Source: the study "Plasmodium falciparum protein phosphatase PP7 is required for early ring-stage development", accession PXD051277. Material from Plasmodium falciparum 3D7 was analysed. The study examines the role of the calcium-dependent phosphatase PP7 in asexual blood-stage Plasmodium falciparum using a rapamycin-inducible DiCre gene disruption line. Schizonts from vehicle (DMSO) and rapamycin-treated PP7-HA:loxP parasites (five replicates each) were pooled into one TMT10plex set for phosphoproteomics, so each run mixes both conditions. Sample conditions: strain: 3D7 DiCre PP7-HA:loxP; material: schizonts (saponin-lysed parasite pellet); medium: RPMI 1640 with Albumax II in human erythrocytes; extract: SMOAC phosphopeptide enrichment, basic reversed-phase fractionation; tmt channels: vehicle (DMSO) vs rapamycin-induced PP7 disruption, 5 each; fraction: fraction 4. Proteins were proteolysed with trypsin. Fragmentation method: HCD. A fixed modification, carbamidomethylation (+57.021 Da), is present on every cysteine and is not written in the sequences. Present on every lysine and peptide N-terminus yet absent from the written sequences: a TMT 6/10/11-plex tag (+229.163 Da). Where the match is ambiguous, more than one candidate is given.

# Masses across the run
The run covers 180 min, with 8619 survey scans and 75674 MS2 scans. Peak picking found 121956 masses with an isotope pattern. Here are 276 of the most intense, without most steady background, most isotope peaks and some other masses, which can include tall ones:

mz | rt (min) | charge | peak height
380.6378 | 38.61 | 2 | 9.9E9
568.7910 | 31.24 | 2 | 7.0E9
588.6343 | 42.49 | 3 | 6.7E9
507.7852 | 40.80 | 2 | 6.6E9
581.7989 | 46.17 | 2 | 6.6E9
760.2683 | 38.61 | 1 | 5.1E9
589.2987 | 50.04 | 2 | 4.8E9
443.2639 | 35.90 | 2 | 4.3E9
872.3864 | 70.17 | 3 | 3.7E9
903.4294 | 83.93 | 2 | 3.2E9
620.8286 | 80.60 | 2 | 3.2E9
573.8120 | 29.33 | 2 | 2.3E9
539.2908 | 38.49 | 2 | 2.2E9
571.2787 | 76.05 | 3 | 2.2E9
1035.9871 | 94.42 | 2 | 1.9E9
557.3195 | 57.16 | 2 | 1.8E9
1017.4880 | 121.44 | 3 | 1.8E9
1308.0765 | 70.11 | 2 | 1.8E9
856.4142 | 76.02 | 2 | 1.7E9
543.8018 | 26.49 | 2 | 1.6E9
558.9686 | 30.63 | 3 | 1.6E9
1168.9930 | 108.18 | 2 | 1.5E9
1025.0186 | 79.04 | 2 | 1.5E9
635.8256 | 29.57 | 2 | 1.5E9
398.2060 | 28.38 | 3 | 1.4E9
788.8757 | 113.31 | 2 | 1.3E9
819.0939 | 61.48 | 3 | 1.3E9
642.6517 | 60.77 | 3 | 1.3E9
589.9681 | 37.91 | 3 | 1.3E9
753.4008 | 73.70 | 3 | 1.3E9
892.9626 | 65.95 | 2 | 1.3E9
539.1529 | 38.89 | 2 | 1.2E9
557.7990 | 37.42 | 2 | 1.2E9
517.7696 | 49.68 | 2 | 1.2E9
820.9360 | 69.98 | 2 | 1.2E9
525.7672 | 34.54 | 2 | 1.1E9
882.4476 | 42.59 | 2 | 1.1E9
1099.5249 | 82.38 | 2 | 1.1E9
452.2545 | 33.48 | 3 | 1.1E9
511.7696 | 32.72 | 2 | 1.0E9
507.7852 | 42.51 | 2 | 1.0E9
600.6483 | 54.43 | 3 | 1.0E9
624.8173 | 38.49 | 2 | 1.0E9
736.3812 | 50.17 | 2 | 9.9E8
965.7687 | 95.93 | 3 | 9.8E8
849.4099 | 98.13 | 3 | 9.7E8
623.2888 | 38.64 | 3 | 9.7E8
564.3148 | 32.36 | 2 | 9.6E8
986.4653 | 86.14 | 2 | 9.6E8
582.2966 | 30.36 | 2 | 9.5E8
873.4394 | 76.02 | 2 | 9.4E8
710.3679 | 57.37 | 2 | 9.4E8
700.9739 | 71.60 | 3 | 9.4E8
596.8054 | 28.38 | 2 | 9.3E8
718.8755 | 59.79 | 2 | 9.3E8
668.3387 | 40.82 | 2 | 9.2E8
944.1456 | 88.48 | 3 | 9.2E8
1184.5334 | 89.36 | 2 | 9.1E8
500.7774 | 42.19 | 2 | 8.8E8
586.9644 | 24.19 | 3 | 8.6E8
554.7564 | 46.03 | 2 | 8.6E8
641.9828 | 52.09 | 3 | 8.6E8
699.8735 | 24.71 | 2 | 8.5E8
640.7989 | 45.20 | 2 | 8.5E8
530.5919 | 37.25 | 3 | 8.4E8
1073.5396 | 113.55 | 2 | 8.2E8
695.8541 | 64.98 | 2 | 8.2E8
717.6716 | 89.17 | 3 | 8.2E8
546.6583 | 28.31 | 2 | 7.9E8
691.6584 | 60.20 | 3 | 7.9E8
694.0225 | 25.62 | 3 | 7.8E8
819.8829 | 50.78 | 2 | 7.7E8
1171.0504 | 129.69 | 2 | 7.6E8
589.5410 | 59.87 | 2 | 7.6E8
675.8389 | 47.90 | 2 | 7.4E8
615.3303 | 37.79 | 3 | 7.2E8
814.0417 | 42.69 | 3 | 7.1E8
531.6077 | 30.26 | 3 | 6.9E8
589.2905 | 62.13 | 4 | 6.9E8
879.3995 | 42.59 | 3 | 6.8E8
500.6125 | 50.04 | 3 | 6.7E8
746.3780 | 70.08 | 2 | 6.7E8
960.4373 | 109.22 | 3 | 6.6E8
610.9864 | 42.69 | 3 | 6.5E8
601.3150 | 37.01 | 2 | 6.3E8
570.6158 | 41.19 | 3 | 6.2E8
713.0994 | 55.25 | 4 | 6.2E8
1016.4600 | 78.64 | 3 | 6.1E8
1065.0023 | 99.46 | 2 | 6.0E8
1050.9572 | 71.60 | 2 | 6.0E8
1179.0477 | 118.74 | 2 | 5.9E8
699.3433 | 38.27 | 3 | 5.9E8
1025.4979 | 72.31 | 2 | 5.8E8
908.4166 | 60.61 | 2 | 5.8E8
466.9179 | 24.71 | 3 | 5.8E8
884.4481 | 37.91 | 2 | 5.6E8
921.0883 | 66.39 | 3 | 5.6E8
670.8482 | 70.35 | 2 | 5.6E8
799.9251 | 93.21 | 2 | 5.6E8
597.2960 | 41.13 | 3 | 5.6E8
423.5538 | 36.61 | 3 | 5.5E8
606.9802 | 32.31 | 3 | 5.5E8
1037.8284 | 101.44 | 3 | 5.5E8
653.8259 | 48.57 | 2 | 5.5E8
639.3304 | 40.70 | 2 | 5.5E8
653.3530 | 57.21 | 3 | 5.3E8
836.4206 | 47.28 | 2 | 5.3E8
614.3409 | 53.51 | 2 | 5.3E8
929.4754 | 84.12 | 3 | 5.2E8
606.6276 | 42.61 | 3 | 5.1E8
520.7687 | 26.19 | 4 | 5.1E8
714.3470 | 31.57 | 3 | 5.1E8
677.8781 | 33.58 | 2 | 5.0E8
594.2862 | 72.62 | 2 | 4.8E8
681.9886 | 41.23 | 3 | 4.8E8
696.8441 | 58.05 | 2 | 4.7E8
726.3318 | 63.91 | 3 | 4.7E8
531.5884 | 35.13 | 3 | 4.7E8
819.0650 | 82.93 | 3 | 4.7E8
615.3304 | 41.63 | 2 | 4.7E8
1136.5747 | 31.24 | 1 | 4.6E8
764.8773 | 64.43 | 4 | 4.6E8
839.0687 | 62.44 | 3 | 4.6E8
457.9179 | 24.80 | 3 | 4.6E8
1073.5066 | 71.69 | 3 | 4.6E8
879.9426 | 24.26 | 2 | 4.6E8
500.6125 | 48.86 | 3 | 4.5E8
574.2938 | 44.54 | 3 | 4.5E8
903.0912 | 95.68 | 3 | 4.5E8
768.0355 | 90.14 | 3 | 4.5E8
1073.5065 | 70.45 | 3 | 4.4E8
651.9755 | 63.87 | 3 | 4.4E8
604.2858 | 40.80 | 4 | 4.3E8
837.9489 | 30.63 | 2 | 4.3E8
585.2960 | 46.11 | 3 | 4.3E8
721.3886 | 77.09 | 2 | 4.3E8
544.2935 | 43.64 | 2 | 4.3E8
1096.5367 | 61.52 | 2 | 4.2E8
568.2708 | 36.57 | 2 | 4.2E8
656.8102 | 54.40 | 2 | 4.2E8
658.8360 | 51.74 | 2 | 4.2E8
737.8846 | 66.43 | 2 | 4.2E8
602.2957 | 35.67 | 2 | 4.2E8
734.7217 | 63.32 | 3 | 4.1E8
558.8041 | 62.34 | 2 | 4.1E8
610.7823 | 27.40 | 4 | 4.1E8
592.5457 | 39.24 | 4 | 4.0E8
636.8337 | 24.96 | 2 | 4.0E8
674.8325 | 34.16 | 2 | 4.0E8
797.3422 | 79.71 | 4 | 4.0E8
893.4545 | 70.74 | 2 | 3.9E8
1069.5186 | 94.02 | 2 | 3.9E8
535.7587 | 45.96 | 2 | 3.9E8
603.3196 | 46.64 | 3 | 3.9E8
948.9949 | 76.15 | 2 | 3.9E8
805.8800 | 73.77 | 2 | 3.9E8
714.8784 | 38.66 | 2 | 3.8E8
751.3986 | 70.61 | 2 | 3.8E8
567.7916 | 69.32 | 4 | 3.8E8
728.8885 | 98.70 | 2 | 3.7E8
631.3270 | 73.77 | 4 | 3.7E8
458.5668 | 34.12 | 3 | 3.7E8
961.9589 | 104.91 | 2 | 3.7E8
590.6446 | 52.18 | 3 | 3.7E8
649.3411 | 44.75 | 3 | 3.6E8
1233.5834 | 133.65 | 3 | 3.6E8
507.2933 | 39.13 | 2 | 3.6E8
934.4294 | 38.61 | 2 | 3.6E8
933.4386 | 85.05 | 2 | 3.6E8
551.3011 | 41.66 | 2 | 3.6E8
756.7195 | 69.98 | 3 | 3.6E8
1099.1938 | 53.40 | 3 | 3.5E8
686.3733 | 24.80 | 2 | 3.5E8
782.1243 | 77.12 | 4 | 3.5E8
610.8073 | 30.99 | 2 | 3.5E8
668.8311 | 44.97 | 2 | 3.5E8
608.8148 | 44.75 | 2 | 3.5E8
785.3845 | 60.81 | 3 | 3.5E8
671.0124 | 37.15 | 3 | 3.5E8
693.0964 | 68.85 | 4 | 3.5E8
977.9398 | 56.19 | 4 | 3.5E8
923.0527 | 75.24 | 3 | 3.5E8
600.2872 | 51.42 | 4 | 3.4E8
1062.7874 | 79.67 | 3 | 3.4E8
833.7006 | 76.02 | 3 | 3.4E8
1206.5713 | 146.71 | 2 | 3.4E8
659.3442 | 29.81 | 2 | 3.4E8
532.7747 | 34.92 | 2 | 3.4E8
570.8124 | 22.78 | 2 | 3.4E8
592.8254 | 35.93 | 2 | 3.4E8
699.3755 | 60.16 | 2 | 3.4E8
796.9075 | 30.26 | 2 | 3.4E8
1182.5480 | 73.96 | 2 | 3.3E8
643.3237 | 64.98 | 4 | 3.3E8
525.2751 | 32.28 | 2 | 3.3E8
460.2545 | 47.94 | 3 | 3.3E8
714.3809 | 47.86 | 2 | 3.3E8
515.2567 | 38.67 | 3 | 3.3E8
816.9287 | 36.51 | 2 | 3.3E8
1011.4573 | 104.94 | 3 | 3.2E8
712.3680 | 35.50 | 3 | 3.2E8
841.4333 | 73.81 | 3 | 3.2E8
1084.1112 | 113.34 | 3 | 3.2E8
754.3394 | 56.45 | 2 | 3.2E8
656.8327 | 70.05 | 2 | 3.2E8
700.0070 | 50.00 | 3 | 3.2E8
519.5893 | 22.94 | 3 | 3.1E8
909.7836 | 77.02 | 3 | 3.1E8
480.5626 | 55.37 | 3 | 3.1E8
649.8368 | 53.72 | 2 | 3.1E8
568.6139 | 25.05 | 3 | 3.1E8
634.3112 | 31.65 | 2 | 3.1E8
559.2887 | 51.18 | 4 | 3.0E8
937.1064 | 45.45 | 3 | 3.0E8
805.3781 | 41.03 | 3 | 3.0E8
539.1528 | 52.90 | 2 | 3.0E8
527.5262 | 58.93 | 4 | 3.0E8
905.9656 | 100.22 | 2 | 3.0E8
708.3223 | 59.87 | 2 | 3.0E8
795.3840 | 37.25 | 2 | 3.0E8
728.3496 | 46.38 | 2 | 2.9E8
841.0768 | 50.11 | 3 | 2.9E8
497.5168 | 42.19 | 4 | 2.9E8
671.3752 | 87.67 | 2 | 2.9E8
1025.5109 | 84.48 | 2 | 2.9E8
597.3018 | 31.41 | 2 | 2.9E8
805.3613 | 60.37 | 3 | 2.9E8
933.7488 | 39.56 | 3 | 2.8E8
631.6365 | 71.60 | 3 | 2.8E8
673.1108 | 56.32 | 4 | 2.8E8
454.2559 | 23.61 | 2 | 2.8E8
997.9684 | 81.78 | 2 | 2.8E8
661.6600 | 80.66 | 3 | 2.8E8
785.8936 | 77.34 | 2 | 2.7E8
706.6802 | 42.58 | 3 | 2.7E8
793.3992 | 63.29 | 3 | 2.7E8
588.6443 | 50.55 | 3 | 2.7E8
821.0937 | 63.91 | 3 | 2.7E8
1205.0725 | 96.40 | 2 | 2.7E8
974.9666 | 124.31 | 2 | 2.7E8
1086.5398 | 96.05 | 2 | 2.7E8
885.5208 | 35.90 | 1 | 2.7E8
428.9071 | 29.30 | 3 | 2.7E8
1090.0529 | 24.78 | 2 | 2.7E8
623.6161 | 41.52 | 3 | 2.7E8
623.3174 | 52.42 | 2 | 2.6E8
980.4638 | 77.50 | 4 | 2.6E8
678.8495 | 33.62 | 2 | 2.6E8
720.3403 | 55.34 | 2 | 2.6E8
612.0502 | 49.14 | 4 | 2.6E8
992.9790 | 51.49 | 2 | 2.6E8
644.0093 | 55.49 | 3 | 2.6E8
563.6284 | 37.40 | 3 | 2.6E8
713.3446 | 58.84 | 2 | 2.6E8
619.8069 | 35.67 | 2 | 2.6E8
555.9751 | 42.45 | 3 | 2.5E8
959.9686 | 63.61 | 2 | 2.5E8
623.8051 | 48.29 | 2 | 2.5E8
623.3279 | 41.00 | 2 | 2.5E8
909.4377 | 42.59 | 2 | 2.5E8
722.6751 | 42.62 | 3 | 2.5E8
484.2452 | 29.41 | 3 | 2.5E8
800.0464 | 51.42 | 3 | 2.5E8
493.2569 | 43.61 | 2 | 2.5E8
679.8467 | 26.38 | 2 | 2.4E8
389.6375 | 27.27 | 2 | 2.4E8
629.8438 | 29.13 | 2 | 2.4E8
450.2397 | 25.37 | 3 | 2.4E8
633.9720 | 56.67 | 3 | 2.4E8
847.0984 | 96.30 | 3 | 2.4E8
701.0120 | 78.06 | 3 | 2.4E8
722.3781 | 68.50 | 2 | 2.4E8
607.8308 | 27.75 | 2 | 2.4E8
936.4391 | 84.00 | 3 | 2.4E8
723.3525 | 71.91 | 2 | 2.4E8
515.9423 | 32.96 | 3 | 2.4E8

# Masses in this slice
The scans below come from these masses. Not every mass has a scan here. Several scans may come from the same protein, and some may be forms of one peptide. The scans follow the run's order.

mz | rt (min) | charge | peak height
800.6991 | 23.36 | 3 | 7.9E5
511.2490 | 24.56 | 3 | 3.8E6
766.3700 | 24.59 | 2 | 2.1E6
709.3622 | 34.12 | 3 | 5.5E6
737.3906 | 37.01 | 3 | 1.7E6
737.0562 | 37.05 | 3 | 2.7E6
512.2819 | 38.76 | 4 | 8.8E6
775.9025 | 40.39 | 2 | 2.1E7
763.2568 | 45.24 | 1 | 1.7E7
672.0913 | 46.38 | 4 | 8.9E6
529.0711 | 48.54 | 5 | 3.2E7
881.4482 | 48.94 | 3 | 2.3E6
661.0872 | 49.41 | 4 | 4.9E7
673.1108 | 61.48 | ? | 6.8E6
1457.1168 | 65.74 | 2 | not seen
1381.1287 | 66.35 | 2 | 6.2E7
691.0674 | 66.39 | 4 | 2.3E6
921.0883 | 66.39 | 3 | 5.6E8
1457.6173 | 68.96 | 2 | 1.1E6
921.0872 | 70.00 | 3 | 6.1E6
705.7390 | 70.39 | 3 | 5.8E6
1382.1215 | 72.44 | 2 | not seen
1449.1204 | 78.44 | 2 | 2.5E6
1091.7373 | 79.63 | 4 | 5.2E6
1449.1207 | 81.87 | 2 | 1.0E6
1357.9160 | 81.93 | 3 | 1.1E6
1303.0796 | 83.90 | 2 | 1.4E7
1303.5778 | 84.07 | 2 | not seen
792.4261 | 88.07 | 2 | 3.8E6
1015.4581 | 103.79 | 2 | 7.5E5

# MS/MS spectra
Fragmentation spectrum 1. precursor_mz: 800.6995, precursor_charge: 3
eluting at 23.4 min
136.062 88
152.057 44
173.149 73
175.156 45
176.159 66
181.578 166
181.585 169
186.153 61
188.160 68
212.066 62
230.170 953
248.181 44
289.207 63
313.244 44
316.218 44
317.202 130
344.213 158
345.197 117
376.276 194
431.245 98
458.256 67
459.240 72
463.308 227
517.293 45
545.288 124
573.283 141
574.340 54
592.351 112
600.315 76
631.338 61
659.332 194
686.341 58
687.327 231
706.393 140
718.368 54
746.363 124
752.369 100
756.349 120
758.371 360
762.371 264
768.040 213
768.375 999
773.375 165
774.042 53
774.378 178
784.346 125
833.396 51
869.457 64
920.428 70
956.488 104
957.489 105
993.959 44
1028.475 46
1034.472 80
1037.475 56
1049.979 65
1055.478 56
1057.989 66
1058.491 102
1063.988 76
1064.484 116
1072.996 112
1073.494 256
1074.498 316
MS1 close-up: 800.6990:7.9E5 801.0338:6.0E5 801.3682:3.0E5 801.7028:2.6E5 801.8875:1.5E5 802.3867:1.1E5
Best hit: SNNNSSSNS(+79.97)SRSYNESK - more likely than not, 70% or SNNNSSSNSS(+79.97)RSYNESK - less likely, 25%
Protein: Polyadenylate-binding protein-interacting protein 1, putative (PF3D7_1107300, Q8IIS9)
Annotated peaks for the first candidate:
376.276  y1
463.308  y2
592.351  y3
706.393  y4
869.457  y5
956.488  y6
600.315  y8^2
784.346  y11^2
317.202  b1
431.245  b2
545.288  b3
659.332  b4
746.363  b5
833.396  b6
920.428  b7
1034.472  b8
574.340  y3-H2O
289.207  a1
517.293  a3
631.338  a4
718.368  a5
768.040  parent-H3PO4^3
230.170  cleaved tag
957.489  y6 isotope

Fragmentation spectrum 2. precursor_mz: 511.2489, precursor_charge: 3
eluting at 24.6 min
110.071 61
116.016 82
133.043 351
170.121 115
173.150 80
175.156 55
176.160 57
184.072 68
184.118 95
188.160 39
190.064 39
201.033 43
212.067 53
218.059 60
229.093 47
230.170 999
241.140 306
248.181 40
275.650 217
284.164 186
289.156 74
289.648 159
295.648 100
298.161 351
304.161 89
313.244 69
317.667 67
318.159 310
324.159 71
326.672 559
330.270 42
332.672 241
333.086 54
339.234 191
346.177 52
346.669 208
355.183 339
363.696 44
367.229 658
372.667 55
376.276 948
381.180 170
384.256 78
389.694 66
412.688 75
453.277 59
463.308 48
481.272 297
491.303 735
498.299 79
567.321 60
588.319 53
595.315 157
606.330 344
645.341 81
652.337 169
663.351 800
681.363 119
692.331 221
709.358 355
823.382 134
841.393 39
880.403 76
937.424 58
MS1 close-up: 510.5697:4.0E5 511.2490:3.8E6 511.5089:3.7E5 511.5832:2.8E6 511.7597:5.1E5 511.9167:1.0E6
Best hit: HNNGGCGDDK - almost certain, 99%
Protein: Merozoite surface protein 4 (PF3D7_0207000, Q7KWJ2)
Annotated peaks:
376.276  y1
491.303  y2
606.330  y3
663.351  y4
823.382  y5
880.403  y6
937.424  y7
367.229  b1
184.118  b1^2
481.272  b2
241.140  b2^2
595.315  b3
298.161  b3^2
652.337  b4
326.672  b4^2
709.358  b5
355.183  b5^2
588.319  y3-H2O
645.341  y4-H2O
289.156  b3-H2O^2
289.648  b3-NH3^2
317.667  b4-H2O^2
318.159  b4-NH3^2
692.331  b5-NH3
346.177  b5-H2O^2
346.669  b5-NH3^2
339.234  a1
453.277  a2
567.321  a3
681.363  a5
190.064  internal GC-CO
218.059  internal GC
229.093  internal NN
333.086  internal CGD
110.071  immonium H
133.043  immonium C(cam)
230.170  cleaved tag

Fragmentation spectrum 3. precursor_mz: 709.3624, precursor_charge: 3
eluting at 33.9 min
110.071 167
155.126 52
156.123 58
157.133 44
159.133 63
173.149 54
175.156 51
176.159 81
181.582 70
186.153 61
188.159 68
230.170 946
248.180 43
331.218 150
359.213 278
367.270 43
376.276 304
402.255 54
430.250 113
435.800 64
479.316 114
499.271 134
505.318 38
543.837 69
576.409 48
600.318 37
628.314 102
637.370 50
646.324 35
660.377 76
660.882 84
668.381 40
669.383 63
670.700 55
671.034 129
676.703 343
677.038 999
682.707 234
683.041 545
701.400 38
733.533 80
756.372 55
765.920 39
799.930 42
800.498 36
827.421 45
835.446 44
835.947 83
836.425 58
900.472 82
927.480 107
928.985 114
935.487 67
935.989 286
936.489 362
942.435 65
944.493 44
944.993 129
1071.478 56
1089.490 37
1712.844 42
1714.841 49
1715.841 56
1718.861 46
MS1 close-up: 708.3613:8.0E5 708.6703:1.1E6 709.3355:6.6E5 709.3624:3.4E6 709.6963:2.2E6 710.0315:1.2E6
Best hit: EAS(+79.97)EQGEESHKK - almost certain, 99%
Protein: Merozoite surface protein 4 (PF3D7_0207000, Q7KWJ2)
Annotated peaks:
376.276  y1
733.533  y2
367.270  y2^2
435.800  y3^2
479.316  y4^2
543.837  y5^2
359.213  b1
430.250  b2
799.930  y10-H3PO4^2
835.446  y11-H3PO4^2
499.271  b3-H3PO4
628.314  b4-H3PO4
756.372  b5-H3PO4
942.435  b7-H3PO4
1071.478  b8-H3PO4
331.218  a1
402.255  a2
676.703  parent-H3PO4^3
110.071  immonium H
230.170  cleaved tag
835.947  y11-H3PO4^2 isotope

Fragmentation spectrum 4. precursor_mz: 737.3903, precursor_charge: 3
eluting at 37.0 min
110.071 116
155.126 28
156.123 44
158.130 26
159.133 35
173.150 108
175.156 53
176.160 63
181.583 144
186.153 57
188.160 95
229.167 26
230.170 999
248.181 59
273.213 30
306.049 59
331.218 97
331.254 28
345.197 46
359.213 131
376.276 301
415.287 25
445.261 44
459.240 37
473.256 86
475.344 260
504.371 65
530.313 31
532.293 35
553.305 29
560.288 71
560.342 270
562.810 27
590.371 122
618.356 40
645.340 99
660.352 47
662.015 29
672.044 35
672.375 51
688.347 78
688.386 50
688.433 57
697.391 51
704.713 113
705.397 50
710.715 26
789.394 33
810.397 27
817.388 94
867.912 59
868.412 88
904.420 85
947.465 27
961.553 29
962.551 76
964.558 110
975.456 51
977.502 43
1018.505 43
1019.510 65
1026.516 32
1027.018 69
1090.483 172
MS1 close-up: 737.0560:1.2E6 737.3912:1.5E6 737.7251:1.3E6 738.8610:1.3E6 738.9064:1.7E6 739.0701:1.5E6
Best hit: ENSQESAN(+0.98)GKDDVK via the M+1 peak - highly likely, 90%
Protein: Merozoite surface protein 4 (PF3D7_0207000, Q7KWJ2)
Annotated peaks:
376.276  y1
475.344  y2
590.371  y3
705.397  y4
560.342  y6^2
359.213  b1
473.256  b2
560.288  b3
688.347  b4
817.388  b5
904.420  b6
975.456  b7
1090.483  b8
810.397  b11^2
867.912  b12^2
331.218  a1
445.261  a2
532.293  a3
660.352  a4
789.394  a5
947.465  a7
530.313  internal N(+0.98)GK
645.340  internal N(+0.98)GKD
230.170  cleaved tag
868.412  b12^2 isotope

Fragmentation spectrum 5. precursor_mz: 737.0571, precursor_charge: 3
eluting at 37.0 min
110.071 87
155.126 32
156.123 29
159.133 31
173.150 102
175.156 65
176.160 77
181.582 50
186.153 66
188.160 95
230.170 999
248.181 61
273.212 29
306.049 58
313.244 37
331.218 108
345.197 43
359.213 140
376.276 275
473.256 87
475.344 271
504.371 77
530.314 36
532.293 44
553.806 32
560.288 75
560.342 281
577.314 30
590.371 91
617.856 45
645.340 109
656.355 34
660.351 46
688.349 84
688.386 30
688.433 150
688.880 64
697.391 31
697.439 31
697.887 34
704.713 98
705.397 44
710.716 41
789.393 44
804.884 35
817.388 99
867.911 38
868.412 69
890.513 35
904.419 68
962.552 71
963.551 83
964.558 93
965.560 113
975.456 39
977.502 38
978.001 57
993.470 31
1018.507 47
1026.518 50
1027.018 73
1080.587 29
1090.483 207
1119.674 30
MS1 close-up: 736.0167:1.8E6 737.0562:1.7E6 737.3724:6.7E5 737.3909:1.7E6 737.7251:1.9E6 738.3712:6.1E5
Best hit: ENSQESAN(+0.98)GKDDVK - almost certain, 99%
Protein: Merozoite surface protein 4 (PF3D7_0207000, Q7KWJ2)
Annotated peaks:
376.276  y1
475.344  y2
590.371  y3
705.397  y4
1119.674  y6
560.342  y6^2
617.856  y7^2
359.213  b1
473.256  b2
560.288  b3
688.349  b4
817.388  b5
904.419  b6
975.456  b7
1090.483  b8
867.911  b12^2
331.218  a1
532.293  a3
660.351  a4
789.393  a5
530.314  internal N(+0.98)GK
645.340  internal N(+0.98)GKD
230.170  cleaved tag
868.412  b12^2 isotope

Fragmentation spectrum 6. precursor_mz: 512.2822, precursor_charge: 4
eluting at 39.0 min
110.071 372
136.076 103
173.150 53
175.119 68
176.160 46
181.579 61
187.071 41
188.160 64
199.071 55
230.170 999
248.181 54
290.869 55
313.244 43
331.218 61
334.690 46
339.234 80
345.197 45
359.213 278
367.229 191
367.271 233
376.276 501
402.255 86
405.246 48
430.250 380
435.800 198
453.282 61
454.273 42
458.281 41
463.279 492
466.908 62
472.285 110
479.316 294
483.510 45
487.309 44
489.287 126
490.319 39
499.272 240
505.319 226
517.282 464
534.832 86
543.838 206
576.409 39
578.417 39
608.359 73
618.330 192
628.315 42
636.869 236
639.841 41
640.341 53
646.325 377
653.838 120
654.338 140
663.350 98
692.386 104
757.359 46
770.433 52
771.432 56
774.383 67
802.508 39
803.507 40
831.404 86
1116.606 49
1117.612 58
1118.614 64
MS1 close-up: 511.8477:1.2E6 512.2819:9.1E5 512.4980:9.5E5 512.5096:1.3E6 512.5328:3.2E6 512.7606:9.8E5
Against scan 3, this peptide measures about 79.97 Da lighter. Recurring here: that scan's b1, b2, y1, y2^2, y3^2, y4^2 and y5^2.
Best hit: EASEQGEESHKK - almost certain, 99%
Protein: Merozoite surface protein 4 (PF3D7_0207000, Q7KWJ2)
Annotated peaks:
376.276  y1
367.271  y2^2
435.800  y3^2
290.869  y3^3
479.316  y4^2
543.838  y5^2
608.359  y6^2
636.869  y7^2
359.213  b1
430.250  b2
517.282  b3
646.325  b4
774.383  b5
831.404  b6
534.832  y5-H2O^2
692.386  y8-NH3^2
499.272  b3-H2O
628.315  b4-H2O
757.359  b5-NH3
331.218  a1
402.255  a2
489.287  a3
618.330  a4
187.071  internal GE
110.071  immonium H
230.170  cleaved tag

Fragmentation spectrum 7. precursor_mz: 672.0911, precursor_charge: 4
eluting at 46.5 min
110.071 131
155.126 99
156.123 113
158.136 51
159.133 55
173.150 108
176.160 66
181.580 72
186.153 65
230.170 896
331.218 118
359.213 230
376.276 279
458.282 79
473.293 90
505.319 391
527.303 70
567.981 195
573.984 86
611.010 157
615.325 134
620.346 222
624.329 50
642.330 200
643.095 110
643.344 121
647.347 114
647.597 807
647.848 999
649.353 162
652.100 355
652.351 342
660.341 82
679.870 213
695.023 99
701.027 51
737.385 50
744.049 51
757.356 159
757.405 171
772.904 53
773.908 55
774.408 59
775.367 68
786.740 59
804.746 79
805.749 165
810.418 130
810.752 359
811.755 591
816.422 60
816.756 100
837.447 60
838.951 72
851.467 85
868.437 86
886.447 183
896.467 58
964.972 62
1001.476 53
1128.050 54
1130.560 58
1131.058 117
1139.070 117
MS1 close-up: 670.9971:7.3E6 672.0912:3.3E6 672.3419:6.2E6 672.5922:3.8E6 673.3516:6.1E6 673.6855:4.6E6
Best hit: EVS(+79.97)DDKDKDEHDEK - almost certain, 99%
Protein: Polyadenylate-binding protein-interacting protein 1, putative (PF3D7_1107300, Q8IIS9)
Annotated peaks:
376.276  y1
505.319  y2
620.346  y3
757.405  y4
886.447  y5
1001.476  y6
679.870  y7^2
737.385  y8^2
611.010  y9^3
649.353  y10^3
359.213  b1
458.282  b2
964.972  b10^2
868.437  y5-H2O
527.303  b3-H3PO4
642.330  b4-H3PO4
757.356  b5-H3PO4
615.325  b7-H3PO4^2
851.467  b9-H3PO4^2
331.218  a1
647.597  parent-H3PO4^4
110.071  immonium H
230.170  cleaved tag
647.848  parent-H3PO4^4 isotope

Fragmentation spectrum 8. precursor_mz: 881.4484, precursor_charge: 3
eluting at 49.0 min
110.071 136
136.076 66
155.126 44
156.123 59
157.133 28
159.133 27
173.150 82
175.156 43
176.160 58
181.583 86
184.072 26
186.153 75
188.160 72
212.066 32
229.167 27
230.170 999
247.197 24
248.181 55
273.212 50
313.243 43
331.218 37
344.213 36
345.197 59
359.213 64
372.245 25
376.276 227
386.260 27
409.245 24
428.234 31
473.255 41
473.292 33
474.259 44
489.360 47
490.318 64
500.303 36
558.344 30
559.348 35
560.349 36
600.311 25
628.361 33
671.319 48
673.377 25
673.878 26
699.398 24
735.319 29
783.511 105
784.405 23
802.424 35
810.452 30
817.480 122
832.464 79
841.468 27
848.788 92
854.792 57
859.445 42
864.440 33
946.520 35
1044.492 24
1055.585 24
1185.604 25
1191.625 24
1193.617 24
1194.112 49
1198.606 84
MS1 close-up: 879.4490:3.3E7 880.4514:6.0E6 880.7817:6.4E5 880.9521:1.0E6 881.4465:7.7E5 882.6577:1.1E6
Best hit: DKDEHDEKGS(+79.97)NENK via the M+1 peak - almost certain, 99%
Protein: Polyadenylate-binding protein-interacting protein 1, putative (PF3D7_1107300, Q8IIS9)
Annotated peaks:
376.276  y1
490.318  y2
345.197  b1
817.480  b3
409.245  b3^2
946.520  b4
1198.606  b6
473.292  y2-NH3
802.424  y5-H3PO4
859.445  y6-H3PO4
673.377  y8-H3PO4^2
110.071  immonium H
230.170  cleaved tag
673.878  y8-H3PO4^2 isotope

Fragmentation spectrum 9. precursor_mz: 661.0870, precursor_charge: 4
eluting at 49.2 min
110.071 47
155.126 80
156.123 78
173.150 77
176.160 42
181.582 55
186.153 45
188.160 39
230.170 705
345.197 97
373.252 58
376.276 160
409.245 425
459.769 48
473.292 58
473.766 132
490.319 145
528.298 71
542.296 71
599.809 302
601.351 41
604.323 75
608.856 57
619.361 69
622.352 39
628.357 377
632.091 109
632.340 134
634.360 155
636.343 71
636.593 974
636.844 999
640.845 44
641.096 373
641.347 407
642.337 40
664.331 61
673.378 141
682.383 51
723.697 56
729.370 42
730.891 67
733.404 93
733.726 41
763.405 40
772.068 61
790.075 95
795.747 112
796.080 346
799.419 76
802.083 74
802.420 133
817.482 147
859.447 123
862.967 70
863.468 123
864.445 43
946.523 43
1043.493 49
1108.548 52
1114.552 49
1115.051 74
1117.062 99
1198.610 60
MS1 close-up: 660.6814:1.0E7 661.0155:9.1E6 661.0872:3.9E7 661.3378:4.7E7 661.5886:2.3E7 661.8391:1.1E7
Best hit: DKDEHDEKGS(+79.97)NENK - almost certain, 99%
Protein: Polyadenylate-binding protein-interacting protein 1, putative (PF3D7_1107300, Q8IIS9)
Annotated peaks:
376.276  y1
490.319  y2
619.361  y3
733.404  y4
345.197  b1
817.482  b3
409.245  b3^2
946.523  b4
473.766  b4^2
542.296  b5^2
1198.610  b6
599.809  b6^2
664.331  b7^2
473.292  y2-NH3
601.351  y3-H2O
802.420  y5-H3PO4
859.447  y6-H3PO4
608.856  y7-H3PO4^2
673.378  y8-H3PO4^2
730.891  y9-H3PO4^2
799.419  y10-H3PO4^2
636.593  parent-H3PO4^4
110.071  immonium H
230.170  cleaved tag
636.844  parent-H3PO4^4 isotope

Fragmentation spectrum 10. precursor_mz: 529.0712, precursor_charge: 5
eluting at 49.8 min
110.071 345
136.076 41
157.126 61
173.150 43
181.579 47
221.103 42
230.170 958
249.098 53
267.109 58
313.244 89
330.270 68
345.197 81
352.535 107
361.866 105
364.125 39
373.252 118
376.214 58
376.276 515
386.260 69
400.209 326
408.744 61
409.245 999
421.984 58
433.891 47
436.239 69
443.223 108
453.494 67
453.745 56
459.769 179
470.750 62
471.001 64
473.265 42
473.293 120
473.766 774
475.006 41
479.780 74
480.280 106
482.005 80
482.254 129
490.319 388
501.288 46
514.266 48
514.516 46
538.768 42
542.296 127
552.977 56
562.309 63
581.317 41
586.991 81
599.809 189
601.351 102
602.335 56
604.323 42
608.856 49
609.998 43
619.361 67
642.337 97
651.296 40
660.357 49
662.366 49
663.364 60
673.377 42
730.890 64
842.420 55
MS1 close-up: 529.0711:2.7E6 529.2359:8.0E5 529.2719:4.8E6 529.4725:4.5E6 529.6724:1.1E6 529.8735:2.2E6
Same neutral mass as scan 9, at another charge. Recurring here: scan 9's b1, b3^2, b4^2, b5^2, b6^2, y1, y2 and y3.
Best hit: DKDEHDEKGS(+79.97)NENK - almost certain, 99%
Protein: Polyadenylate-binding protein-interacting protein 1, putative (PF3D7_1107300, Q8IIS9)
Annotated peaks:
376.276  y1
490.319  y2
619.361  y3
345.197  b1
409.245  b3^2
473.766  b4^2
542.296  b5^2
361.866  b5^3
599.809  b6^2
400.209  b6^3
443.223  b7^3
562.309  b8^3
581.317  b9^3
473.293  y2-NH3
601.351  y3-H2O
602.335  y3-NH3
608.856  y7-H3PO4^2
673.377  y8-H3PO4^2
730.890  y9-H3PO4^2
249.098  internal EH-H2O
267.109  internal EH
110.071  immonium H
230.170  cleaved tag

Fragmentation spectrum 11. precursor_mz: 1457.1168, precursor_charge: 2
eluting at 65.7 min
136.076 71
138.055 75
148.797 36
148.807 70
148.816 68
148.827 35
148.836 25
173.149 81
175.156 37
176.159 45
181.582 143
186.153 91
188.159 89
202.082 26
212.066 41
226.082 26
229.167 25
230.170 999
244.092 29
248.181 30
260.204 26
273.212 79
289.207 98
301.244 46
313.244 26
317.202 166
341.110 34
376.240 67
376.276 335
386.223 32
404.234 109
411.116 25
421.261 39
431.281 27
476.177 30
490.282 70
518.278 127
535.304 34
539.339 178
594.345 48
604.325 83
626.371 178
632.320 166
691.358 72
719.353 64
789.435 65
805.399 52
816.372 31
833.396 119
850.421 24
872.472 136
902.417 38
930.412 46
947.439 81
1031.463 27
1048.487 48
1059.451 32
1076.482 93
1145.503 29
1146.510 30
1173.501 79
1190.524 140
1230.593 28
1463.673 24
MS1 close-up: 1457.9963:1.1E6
Best hit: SSNNSNNENVY(+79.97)SNEDM(+15.99)YSYK - about even, 60% or SSNNSNNENVYS(+79.97)NEDM(+15.99)YSYK - about even, 40%
Protein: Polyadenylate-binding protein-interacting protein 1, putative (PF3D7_1107300, Q8IIS9)
Annotated peaks for the first candidate:
376.276  y1
539.339  y2
626.371  y3
789.435  y4
317.202  b1
404.234  b2
518.278  b3
632.320  b4
719.353  b5
833.396  b6
947.439  b7
1076.482  b8
1190.524  b9
872.472  y5-CH4SO
386.223  b2-H2O
816.372  b6-NH3
930.412  b7-NH3
1059.451  b8-NH3
1173.501  b9-NH3
289.207  a1
376.240  a2
490.282  a3
604.325  a4
691.358  a5
805.399  a6
1048.487  a8
202.082  internal SN
226.082  internal NE-H2O
244.092  internal NE
136.076  immonium Y
230.170  cleaved tag

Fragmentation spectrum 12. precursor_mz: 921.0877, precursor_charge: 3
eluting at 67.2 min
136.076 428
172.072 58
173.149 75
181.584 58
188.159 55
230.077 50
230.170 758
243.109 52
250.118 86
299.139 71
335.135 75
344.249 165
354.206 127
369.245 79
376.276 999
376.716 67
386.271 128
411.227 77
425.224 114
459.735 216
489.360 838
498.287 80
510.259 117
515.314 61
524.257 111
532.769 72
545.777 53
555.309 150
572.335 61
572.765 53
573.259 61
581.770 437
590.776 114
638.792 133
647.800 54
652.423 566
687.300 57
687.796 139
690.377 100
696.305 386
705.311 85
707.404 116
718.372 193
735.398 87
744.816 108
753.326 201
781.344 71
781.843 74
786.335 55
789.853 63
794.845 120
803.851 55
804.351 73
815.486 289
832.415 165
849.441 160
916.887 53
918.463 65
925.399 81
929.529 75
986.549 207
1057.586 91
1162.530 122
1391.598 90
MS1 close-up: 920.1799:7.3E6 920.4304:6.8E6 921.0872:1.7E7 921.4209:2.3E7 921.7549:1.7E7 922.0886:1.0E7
Best hit: REGYNS(+79.97)EDNDNTAGNYYLK - almost certain, 99%
Protein: Polyadenylate-binding protein-interacting protein 1, putative (PF3D7_1107300, Q8IIS9)
Annotated peaks:
376.276  y1
489.360  y2
652.423  y3
815.486  y4
929.529  y5
986.549  y6
1057.586  y7
386.271  b1
515.314  b2
572.335  b3
735.398  b4
849.441  b5
425.224  b5^2
498.287  b2-NH3
555.309  b3-NH3
718.372  b4-NH3
832.415  b5-NH3
918.463  b6-H3PO4
459.735  b6-H3PO4^2
524.257  b7-H3PO4^2
1162.530  b8-H3PO4
581.770  b8-H3PO4^2
638.792  b9-H3PO4^2
1391.598  b10-H3PO4
696.305  b10-H3PO4^2
753.326  b11-H3PO4^2
803.851  b12-H3PO4^2
707.404  a4
172.072  internal GN
230.077  internal DN
243.109  internal AGN
335.135  internal GYN
136.076  immonium Y
230.170  cleaved tag
804.351  b12-H3PO4^2 isotope

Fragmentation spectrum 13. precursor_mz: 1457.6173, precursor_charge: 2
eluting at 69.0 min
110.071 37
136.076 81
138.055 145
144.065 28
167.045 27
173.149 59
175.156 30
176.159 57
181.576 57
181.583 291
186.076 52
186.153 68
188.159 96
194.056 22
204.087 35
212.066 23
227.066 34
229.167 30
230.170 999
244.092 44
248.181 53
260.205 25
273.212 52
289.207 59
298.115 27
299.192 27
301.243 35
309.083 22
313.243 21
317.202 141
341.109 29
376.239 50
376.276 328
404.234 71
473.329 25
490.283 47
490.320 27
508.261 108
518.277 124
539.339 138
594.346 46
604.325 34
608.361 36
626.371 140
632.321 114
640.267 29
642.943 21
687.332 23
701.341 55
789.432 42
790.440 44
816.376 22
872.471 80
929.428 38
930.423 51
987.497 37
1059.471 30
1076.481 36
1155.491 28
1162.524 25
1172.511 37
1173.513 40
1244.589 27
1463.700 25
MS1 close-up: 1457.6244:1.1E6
Best hit: SSNNSNNENVYS(+79.97)NEDM(+15.99)YSYK via the M+1 peak - about even, 55% or SSNNSNNENVY(+79.97)SNEDM(+15.99)YSYK via the M+1 peak - less likely, 20% or SSNNS(+79.97)NNENVYSNEDM(+15.99)YSYK via the M+1 peak - less likely, 10%
Protein: Polyadenylate-binding protein-interacting protein 1, putative (PF3D7_1107300, Q8IIS9)
Annotated peaks for the first candidate:
376.276  y1
539.339  y2
626.371  y3
789.432  y4
317.202  b1
404.234  b2
518.277  b3
632.321  b4
1076.481  b8
608.361  y3-H2O
872.471  y5-CH4SO
987.497  y6-CH4SO
1162.524  y7-H2O
701.341  b5-H2O
816.376  b6-NH3
929.428  b7-H2O
1172.511  b9-H2O
289.207  a1
376.239  a2
490.283  a3
604.325  a4
136.076  immonium Y
230.170  cleaved tag
790.440  y4 isotope
930.423  b7-H2O isotope
1173.513  b9-H2O isotope

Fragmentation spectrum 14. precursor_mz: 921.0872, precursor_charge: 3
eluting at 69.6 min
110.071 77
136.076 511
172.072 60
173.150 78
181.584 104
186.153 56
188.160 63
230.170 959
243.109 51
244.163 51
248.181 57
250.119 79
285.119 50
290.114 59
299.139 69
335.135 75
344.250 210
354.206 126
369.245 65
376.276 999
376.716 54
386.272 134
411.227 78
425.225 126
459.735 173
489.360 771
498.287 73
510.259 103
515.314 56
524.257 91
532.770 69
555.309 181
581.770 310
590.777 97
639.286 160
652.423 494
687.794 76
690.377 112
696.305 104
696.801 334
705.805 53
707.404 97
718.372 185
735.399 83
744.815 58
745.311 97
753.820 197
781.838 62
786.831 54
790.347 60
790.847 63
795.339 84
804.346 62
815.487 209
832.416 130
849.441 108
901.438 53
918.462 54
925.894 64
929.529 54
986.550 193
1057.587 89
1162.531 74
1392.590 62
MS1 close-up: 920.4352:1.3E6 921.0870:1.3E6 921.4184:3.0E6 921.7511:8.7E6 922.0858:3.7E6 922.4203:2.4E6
The same precursor as scan 12, but 2 min later. Shared peaks include scan 12's b5^2, y1, y2, y3, y4, y5, y6 and y7.
Best hit: REGYNS(+79.97)EDNDNTAGNYYLK - almost certain, 99%
Protein: Polyadenylate-binding protein-interacting protein 1, putative (PF3D7_1107300, Q8IIS9)
Annotated peaks:
376.276  y1
489.360  y2
652.423  y3
815.487  y4
929.529  y5
986.550  y6
1057.587  y7
386.272  b1
515.314  b2
735.399  b4
849.441  b5
425.225  b5^2
498.287  b2-NH3
555.309  b3-NH3
718.372  b4-NH3
832.416  b5-NH3
918.462  b6-H3PO4
459.735  b6-H3PO4^2
524.257  b7-H3PO4^2
1162.531  b8-H3PO4
581.770  b8-H3PO4^2
696.305  b10-H3PO4^2
707.404  a4
172.072  internal GN
243.109  internal AGN
335.135  internal GYN
136.076  immonium Y
230.170  cleaved tag

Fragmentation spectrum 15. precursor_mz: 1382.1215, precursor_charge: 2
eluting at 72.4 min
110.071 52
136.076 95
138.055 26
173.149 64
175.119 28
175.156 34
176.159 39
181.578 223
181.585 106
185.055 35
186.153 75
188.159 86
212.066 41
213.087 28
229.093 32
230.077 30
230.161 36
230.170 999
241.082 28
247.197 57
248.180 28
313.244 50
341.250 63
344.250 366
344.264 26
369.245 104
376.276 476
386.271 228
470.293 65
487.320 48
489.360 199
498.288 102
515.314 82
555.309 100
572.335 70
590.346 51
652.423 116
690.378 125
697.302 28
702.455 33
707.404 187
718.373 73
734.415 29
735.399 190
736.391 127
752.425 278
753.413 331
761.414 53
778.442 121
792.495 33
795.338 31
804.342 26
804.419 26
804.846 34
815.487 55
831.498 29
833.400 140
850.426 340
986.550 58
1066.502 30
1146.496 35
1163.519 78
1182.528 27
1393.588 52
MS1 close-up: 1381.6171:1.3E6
Best hit: REGYN(+0.98)S(+79.97)EDNDNTAGNYYLK via the M+1 peak - highly likely, 85% or something else - less likely, 15%
Protein: Polyadenylate-binding protein-interacting protein 1, putative (PF3D7_1107300, Q8IIS9)
Annotated peaks:
376.276  y1
489.360  y2
652.423  y3
815.487  y4
986.550  y6
386.271  b1
515.314  b2
572.335  b3
735.399  b4
850.426  b5
498.288  b2-NH3
555.309  b3-NH3
718.373  b4-NH3
833.400  b5-NH3
1163.519  b8-H3PO4
804.342  b12-H3PO4^2
487.320  a2
707.404  a4
136.076  immonium Y
230.170  cleaved tag
804.846  b12-H3PO4^2 isotope

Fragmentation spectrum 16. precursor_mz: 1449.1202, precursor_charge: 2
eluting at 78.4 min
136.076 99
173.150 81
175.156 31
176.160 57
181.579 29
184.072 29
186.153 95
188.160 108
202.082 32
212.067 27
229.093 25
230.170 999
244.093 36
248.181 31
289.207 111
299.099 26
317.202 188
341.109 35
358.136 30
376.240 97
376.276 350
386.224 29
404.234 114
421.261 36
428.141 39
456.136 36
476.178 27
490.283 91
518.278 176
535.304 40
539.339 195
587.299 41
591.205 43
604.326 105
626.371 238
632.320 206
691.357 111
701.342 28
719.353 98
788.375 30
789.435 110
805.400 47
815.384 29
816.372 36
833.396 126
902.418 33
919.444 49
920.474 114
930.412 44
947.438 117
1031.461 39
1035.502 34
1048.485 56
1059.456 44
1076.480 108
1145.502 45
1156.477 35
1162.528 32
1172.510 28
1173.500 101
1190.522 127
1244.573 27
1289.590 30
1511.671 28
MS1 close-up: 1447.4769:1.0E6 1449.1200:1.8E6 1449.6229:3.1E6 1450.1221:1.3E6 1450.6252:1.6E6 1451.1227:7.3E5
Best hit: SSNNSNNENVY(+79.97)SNEDMYSYK - about even, 60% or SSNNSNNENVYS(+79.97)NEDMYSYK - less likely, 35%
Protein: Polyadenylate-binding protein-interacting protein 1, putative (PF3D7_1107300, Q8IIS9)
Annotated peaks for the first candidate:
376.276  y1
539.339  y2
626.371  y3
789.435  y4
920.474  y5
1035.502  y6
317.202  b1
404.234  b2
518.278  b3
632.320  b4
719.353  b5
833.396  b6
947.438  b7
1076.480  b8
1190.522  b9
1289.590  b10
386.224  b2-H2O
701.342  b5-H2O
815.384  b6-H2O
816.372  b6-NH3
930.412  b7-NH3
1059.456  b8-NH3
1172.510  b9-H2O
1173.500  b9-NH3
289.207  a1
376.240  a2
490.283  a3
604.326  a4
691.357  a5
805.400  a6
919.444  a7
1048.485  a8
1162.528  a9
184.072  internal SN-H2O
202.082  internal SN
229.093  internal NN
244.093  internal NE
358.136  internal NNE
136.076  immonium Y
230.170  cleaved tag

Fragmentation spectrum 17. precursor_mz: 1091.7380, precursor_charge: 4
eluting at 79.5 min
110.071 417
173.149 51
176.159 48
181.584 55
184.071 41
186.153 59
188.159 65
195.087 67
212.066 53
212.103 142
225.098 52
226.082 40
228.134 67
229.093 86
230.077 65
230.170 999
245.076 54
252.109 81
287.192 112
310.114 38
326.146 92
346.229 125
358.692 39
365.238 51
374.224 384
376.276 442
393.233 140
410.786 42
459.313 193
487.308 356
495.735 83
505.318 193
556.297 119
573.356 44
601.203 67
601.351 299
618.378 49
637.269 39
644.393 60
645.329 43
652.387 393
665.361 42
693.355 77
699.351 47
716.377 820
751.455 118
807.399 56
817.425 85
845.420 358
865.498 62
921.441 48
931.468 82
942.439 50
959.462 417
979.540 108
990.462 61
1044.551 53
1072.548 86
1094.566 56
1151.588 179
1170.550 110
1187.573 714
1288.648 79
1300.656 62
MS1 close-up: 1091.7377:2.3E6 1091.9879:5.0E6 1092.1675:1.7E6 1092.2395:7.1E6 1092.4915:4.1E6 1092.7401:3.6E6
Best hit: GSINDENLDIPNNCDTSHNNNNNS(+79.97)IHGDNNVFEK - about even, 40% or GSINDENLDIPNNCDTS(+79.97)HNNNNNSIHGDNNVFEK - less likely, 35% or GSINDENLDIPNNCDT(+79.97)SHNNNNNSIHGDNNVFEK - less likely, 20%
Protein: Polyadenylate-binding protein-interacting protein 1, putative (PF3D7_1107300, Q8IIS9)
Annotated peaks for the first candidate:
376.276  y1
505.318  y2
652.387  y3
751.455  y4
865.498  y5
979.540  y6
1094.566  y7
1151.588  y8
1288.648  y9
287.192  b1
374.224  b2
487.308  b3
601.351  b4
716.377  b5
845.420  b6
959.462  b7
1072.548  b8
1187.573  b9
1300.656  b10
699.351  b5-NH3
942.439  b7-NH3
1170.550  b9-NH3
346.229  a2
459.313  a3
573.356  a4
817.425  a6
931.468  a7
1044.551  a8
195.087  internal HG
212.103  internal PN
225.098  internal SH
228.134  internal IN
229.093  internal NN
230.077  internal ND
245.076  internal DE
252.109  internal HN
310.114  internal HGD
326.146  internal PNN
601.203  internal PNNCD
110.071  immonium H
230.170  cleaved tag

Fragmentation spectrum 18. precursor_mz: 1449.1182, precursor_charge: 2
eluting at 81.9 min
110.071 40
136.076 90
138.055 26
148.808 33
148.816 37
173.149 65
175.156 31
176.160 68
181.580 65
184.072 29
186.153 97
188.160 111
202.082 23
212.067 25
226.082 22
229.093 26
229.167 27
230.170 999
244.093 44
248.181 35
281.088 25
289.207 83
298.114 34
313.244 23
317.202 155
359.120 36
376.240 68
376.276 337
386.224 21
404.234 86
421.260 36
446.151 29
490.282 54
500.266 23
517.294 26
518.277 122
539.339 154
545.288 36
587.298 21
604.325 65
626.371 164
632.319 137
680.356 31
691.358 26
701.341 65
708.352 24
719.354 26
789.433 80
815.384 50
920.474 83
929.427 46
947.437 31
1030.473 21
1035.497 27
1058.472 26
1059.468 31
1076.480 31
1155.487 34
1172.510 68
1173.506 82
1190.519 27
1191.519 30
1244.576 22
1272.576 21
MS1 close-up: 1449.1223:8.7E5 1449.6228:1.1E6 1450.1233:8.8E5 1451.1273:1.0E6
Best hit: SSNNSNNENVYS(+79.97)NEDMYSYK - about even, 50% or SSNNSNNENVY(+79.97)SNEDMYSYK - about even, 45%
Protein: Polyadenylate-binding protein-interacting protein 1, putative (PF3D7_1107300, Q8IIS9)
Annotated peaks for the first candidate:
376.276  y1
539.339  y2
626.371  y3
789.433  y4
920.474  y5
1035.497  y6
317.202  b1
404.234  b2
518.277  b3
632.319  b4
719.354  b5
947.437  b7
1076.480  b8
1190.519  b9
386.224  b2-H2O
500.266  b3-H2O
701.341  b5-H2O
815.384  b6-H2O
929.427  b7-H2O
1058.472  b8-H2O
1172.510  b9-H2O
1173.506  b9-NH3
289.207  a1
376.240  a2
490.282  a3
604.325  a4
691.358  a5
184.072  internal SN-H2O
202.082  internal SN
226.082  internal NE-H2O
229.093  internal NN
244.093  internal NE
359.120  internal NED
136.076  immonium Y
230.170  cleaved tag
1059.468  b8-H2O isotope
1191.519  b9 isotope

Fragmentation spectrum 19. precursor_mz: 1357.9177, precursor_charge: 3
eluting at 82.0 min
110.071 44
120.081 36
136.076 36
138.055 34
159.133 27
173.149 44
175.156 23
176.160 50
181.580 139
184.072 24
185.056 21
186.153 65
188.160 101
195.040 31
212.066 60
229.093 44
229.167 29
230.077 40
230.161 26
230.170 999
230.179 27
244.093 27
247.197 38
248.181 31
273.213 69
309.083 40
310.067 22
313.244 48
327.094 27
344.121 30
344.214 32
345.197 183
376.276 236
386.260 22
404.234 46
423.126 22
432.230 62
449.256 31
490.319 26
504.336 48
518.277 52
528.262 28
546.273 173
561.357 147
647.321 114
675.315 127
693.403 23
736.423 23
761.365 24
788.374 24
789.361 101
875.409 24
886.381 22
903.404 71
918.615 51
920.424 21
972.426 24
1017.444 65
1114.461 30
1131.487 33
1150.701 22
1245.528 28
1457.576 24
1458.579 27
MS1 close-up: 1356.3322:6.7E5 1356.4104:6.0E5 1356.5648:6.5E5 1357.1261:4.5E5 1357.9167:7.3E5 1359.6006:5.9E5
Best hit: DSNENNNNNNDVENDNFNDS(+79.97)SFS(+79.97)YKGQK via the M+1 peak - about even, 50% or DSNENNNNNNDVENDNFNDSS(+79.97)FS(+79.97)YKGQK via the M+1 peak - less likely, 30% or DSNENNNNNNDVENDNFNDS(+79.97)S(+79.97)FSYKGQK via the M+1 peak - less likely, 10%
Protein: Polyadenylate-binding protein-interacting protein 1, putative (PF3D7_1107300, Q8IIS9)
Annotated peaks for the first candidate:
376.276  y1
504.336  y2
561.357  y3
918.615  y4
345.197  b1
432.230  b2
546.273  b3
675.315  b4
789.361  b5
903.404  b6
1017.444  b7
1131.487  b8
1245.528  b9
1150.701  y6-H3PO4
528.262  b3-H2O
886.381  b6-NH3
1114.461  b8-NH3
1457.576  b11-NH3
404.234  a2
518.277  a3
647.321  a4
761.365  a5
875.409  a6
344.121  internal NND
120.081  immonium F
136.076  immonium Y
230.170  cleaved tag
1458.579  b11-NH3 isotope

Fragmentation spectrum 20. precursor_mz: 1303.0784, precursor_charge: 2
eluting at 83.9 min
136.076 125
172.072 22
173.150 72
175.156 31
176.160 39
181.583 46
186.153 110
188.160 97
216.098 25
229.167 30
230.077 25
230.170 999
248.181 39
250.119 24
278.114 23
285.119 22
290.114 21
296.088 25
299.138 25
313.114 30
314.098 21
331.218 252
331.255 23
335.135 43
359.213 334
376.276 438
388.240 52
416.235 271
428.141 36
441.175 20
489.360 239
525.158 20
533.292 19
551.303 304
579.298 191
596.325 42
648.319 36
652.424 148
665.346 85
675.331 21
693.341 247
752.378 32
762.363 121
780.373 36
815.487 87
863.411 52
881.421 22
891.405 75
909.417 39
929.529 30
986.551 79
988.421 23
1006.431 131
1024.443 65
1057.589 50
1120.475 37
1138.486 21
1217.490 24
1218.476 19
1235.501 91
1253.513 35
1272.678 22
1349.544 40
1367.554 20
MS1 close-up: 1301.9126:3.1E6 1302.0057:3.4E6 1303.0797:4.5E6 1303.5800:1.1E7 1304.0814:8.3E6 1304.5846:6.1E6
Relative to scan 14, the neutral mass is about 156.10 Da lighter. The peaks in common include scan 14's y1, y2, y3, y4, y5, y6 and y7. Moved by the same mass: that scan's b2 to 359.213 (b1 here), b4 to 579.298 (b3 here), b5 to 693.341 (b4 here).
Best hit: EGYNSEDNDNT(+79.97)AGNYYLK - almost certain, 99%
Protein: Polyadenylate-binding protein-interacting protein 1, putative (PF3D7_1107300, Q8IIS9)
Annotated peaks:
376.276  y1
489.360  y2
652.424  y3
815.487  y4
929.529  y5
986.551  y6
1057.589  y7
359.213  b1
416.235  b2
579.298  b3
693.341  b4
780.373  b5
909.417  b6
1024.443  b7
1138.486  b8
1253.513  b9
1367.554  b10
675.331  b4-H2O
762.363  b5-H2O
891.405  b6-H2O
1006.431  b7-H2O
1120.475  b8-H2O
1235.501  b9-H2O
1349.544  b10-H2O
331.218  a1
388.240  a2
551.303  a3
665.346  a4
752.378  a5
881.421  a6
172.072  internal GN
230.077  internal DN
250.119  internal YN-CO
278.114  internal YN
335.135  internal GYN
441.175  internal NYY
136.076  immonium Y
230.170  cleaved tag

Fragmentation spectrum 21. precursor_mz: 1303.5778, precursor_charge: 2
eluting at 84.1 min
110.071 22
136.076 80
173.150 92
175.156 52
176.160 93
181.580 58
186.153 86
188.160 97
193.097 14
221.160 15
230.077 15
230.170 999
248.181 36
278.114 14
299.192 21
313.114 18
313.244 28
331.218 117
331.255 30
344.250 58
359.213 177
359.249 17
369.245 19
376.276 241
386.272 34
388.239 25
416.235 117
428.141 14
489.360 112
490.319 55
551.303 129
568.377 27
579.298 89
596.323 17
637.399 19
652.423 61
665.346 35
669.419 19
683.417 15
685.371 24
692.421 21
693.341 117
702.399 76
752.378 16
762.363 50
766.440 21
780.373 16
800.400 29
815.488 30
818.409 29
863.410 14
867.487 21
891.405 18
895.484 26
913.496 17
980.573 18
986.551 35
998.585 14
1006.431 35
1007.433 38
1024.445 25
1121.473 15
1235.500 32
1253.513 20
Best hit: EGYNSEDNDNT(+79.97)AGNYYLK via the M+1 peak - almost certain, 98%
Protein: Polyadenylate-binding protein-interacting protein 1, putative (PF3D7_1107300, Q8IIS9)
Annotated peaks:
376.276  y1
489.360  y2
652.423  y3
815.488  y4
986.551  y6
359.213  b1
416.235  b2
579.298  b3
693.341  b4
780.373  b5
1024.445  b7
1253.513  b9
359.249  y1-NH3
762.363  b5-H2O
891.405  b6-H2O
1006.431  b7-H2O
1235.500  b9-H2O
331.218  a1
388.239  a2
551.303  a3
665.346  a4
752.378  a5
230.077  internal DN
278.114  internal YN
136.076  immonium Y
230.170  cleaved tag
1007.433  b7-H2O isotope

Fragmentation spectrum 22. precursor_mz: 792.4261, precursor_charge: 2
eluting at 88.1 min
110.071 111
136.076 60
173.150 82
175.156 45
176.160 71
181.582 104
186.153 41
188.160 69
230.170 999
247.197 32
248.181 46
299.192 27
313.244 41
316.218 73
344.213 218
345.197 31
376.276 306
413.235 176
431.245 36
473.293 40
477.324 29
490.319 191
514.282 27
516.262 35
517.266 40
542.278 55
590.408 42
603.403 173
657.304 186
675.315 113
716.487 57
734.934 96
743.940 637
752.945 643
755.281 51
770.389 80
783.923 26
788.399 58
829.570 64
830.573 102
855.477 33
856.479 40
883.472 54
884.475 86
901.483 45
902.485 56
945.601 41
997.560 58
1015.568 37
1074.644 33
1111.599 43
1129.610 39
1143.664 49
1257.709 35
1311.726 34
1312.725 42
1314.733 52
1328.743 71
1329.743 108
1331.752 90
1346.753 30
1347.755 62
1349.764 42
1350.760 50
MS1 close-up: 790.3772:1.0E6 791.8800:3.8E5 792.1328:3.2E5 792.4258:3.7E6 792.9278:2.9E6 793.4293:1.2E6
Best hit: NS(+79.97)EDLILNK - almost certain, 99%
Protein: Polyadenylate-binding protein-interacting protein 1, putative (PF3D7_1107300, Q8IIS9)
Annotated peaks:
376.276  y1
490.319  y2
603.403  y3
716.487  y4
829.570  y5
344.213  b1
755.281  b4
473.293  y2-NH3
413.235  b2-H3PO4
542.278  b3-H3PO4
657.304  b4-H3PO4
770.389  b5-H3PO4
883.472  b6-H3PO4
316.218  a1
230.170  cleaved tag

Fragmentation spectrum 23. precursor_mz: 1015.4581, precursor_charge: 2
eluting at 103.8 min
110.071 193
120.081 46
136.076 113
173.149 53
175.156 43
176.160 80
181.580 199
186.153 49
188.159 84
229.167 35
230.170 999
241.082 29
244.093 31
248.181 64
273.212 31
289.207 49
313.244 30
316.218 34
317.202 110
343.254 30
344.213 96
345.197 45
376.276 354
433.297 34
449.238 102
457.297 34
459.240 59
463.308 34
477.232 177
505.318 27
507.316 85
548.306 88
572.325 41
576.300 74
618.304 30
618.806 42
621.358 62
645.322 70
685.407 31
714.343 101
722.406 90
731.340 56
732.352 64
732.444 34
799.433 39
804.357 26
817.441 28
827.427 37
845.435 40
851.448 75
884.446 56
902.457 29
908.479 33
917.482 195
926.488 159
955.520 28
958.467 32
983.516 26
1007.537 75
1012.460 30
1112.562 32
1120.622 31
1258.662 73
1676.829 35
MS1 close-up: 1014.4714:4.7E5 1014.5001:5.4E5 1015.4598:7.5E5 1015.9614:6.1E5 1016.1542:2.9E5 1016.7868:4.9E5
Best hit: SCVS(+79.97)S(+79.97)LGVETNMK - almost certain, 99%
Protein: Polyadenylate-binding protein-interacting protein 1, putative (PF3D7_1107300, Q8IIS9)
Annotated peaks:
376.276  y1
507.316  y2
621.358  y3
722.406  y4
851.448  y5
1007.537  y7
1120.622  y8
317.202  b1
477.232  b2
576.300  b3
645.322  b4-H3PO4
289.207  a1
449.238  a2
548.306  a3
230.170  cleaved tag

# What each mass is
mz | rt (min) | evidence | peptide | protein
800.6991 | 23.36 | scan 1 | SNNNSSSNS(+79.97)SRSYNESK (site uncertain) | Polyadenylate-binding protein-interacting protein 1, putative (Q8IIS9)
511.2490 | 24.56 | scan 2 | HNNGGCGDDK | Merozoite surface protein 4 (Q7KWJ2)
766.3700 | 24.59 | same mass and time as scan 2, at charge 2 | HNNGGCGDDK | Merozoite surface protein 4 (Q7KWJ2)
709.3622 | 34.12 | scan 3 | EAS(+79.97)EQGEESHKK | Merozoite surface protein 4 (Q7KWJ2)
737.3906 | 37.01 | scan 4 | ENSQESAN(+0.98)GKDDVK via the M+1 peak | Merozoite surface protein 4 (Q7KWJ2)
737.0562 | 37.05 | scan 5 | ENSQESAN(+0.98)GKDDVK | Merozoite surface protein 4 (Q7KWJ2)
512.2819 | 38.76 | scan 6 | EASEQGEESHKK | Merozoite surface protein 4 (Q7KWJ2)
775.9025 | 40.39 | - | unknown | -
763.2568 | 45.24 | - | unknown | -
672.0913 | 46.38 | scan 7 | EVS(+79.97)DDKDKDEHDEK | Polyadenylate-binding protein-interacting protein 1, putative (Q8IIS9)
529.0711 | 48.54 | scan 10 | DKDEHDEKGS(+79.97)NENK | Polyadenylate-binding protein-interacting protein 1, putative (Q8IIS9)
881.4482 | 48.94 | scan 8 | DKDEHDEKGS(+79.97)NENK via the M+1 peak | Polyadenylate-binding protein-interacting protein 1, putative (Q8IIS9)
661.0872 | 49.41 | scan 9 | DKDEHDEKGS(+79.97)NENK | Polyadenylate-binding protein-interacting protein 1, putative (Q8IIS9)
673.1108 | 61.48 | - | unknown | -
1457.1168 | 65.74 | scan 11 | SSNNSNNENVY(+79.97)SNEDM(+15.99)YSYK (site uncertain) | Polyadenylate-binding protein-interacting protein 1, putative (Q8IIS9)
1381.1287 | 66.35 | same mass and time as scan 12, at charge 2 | REGYNS(+79.97)EDNDNTAGNYYLK | Polyadenylate-binding protein-interacting protein 1, putative (Q8IIS9)
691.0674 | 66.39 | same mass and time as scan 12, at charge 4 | REGYNS(+79.97)EDNDNTAGNYYLK | Polyadenylate-binding protein-interacting protein 1, putative (Q8IIS9)
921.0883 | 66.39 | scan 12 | REGYNS(+79.97)EDNDNTAGNYYLK | Polyadenylate-binding protein-interacting protein 1, putative (Q8IIS9)
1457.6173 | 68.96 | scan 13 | SSNNSNNENVYS(+79.97)NEDM(+15.99)YSYK via the M+1 peak (site uncertain) | Polyadenylate-binding protein-interacting protein 1, putative (Q8IIS9)
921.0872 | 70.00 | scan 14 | REGYNS(+79.97)EDNDNTAGNYYLK | Polyadenylate-binding protein-interacting protein 1, putative (Q8IIS9)
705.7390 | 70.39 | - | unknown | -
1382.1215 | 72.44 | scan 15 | REGYN(+0.98)S(+79.97)EDNDNTAGNYYLK via the M+1 peak | Polyadenylate-binding protein-interacting protein 1, putative (Q8IIS9)
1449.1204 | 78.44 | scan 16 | SSNNSNNENVY(+79.97)SNEDMYSYK (site uncertain) | Polyadenylate-binding protein-interacting protein 1, putative (Q8IIS9)
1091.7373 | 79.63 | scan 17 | GSINDENLDIPNNCDTSHNNNNNS(+79.97)IHGDNNVFEK (site uncertain) | Polyadenylate-binding protein-interacting protein 1, putative (Q8IIS9)
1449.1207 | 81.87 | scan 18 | SSNNSNNENVYS(+79.97)NEDMYSYK (site uncertain) | Polyadenylate-binding protein-interacting protein 1, putative (Q8IIS9)
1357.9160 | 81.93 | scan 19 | DSNENNNNNNDVENDNFNDS(+79.97)SFS(+79.97)YKGQK via the M+1 peak (site uncertain) | Polyadenylate-binding protein-interacting protein 1, putative (Q8IIS9)
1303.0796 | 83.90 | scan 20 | EGYNSEDNDNT(+79.97)AGNYYLK | Polyadenylate-binding protein-interacting protein 1, putative (Q8IIS9)
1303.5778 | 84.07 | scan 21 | EGYNSEDNDNT(+79.97)AGNYYLK via the M+1 peak | Polyadenylate-binding protein-interacting protein 1, putative (Q8IIS9)
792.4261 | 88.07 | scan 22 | NS(+79.97)EDLILNK | Polyadenylate-binding protein-interacting protein 1, putative (Q8IIS9)
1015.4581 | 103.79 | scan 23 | SCVS(+79.97)S(+79.97)LGVETNMK | Polyadenylate-binding protein-interacting protein 1, putative (Q8IIS9)

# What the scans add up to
- Scans 1, 7, 8, 9, 10, 11, 12, 13, 14, 15, 16, 17, 18, 19, 20, 21, 22 and 23: 10 peptides of Polyadenylate-binding protein-interacting protein 1, putative (PF3D7_1107300, Q8IIS9). These scans cover residues 26-38, 114-147, 162-190, 222-238, 319-338, 1064-1082 and 1161-1188 of its 3334 residues.
- Scans 2, 3, 4, 5 and 6: 3 peptides of Merozoite surface protein 4 (PF3D7_0207000, Q7KWJ2). These scans cover residues 83-108 and 209-218 of its 272 residues.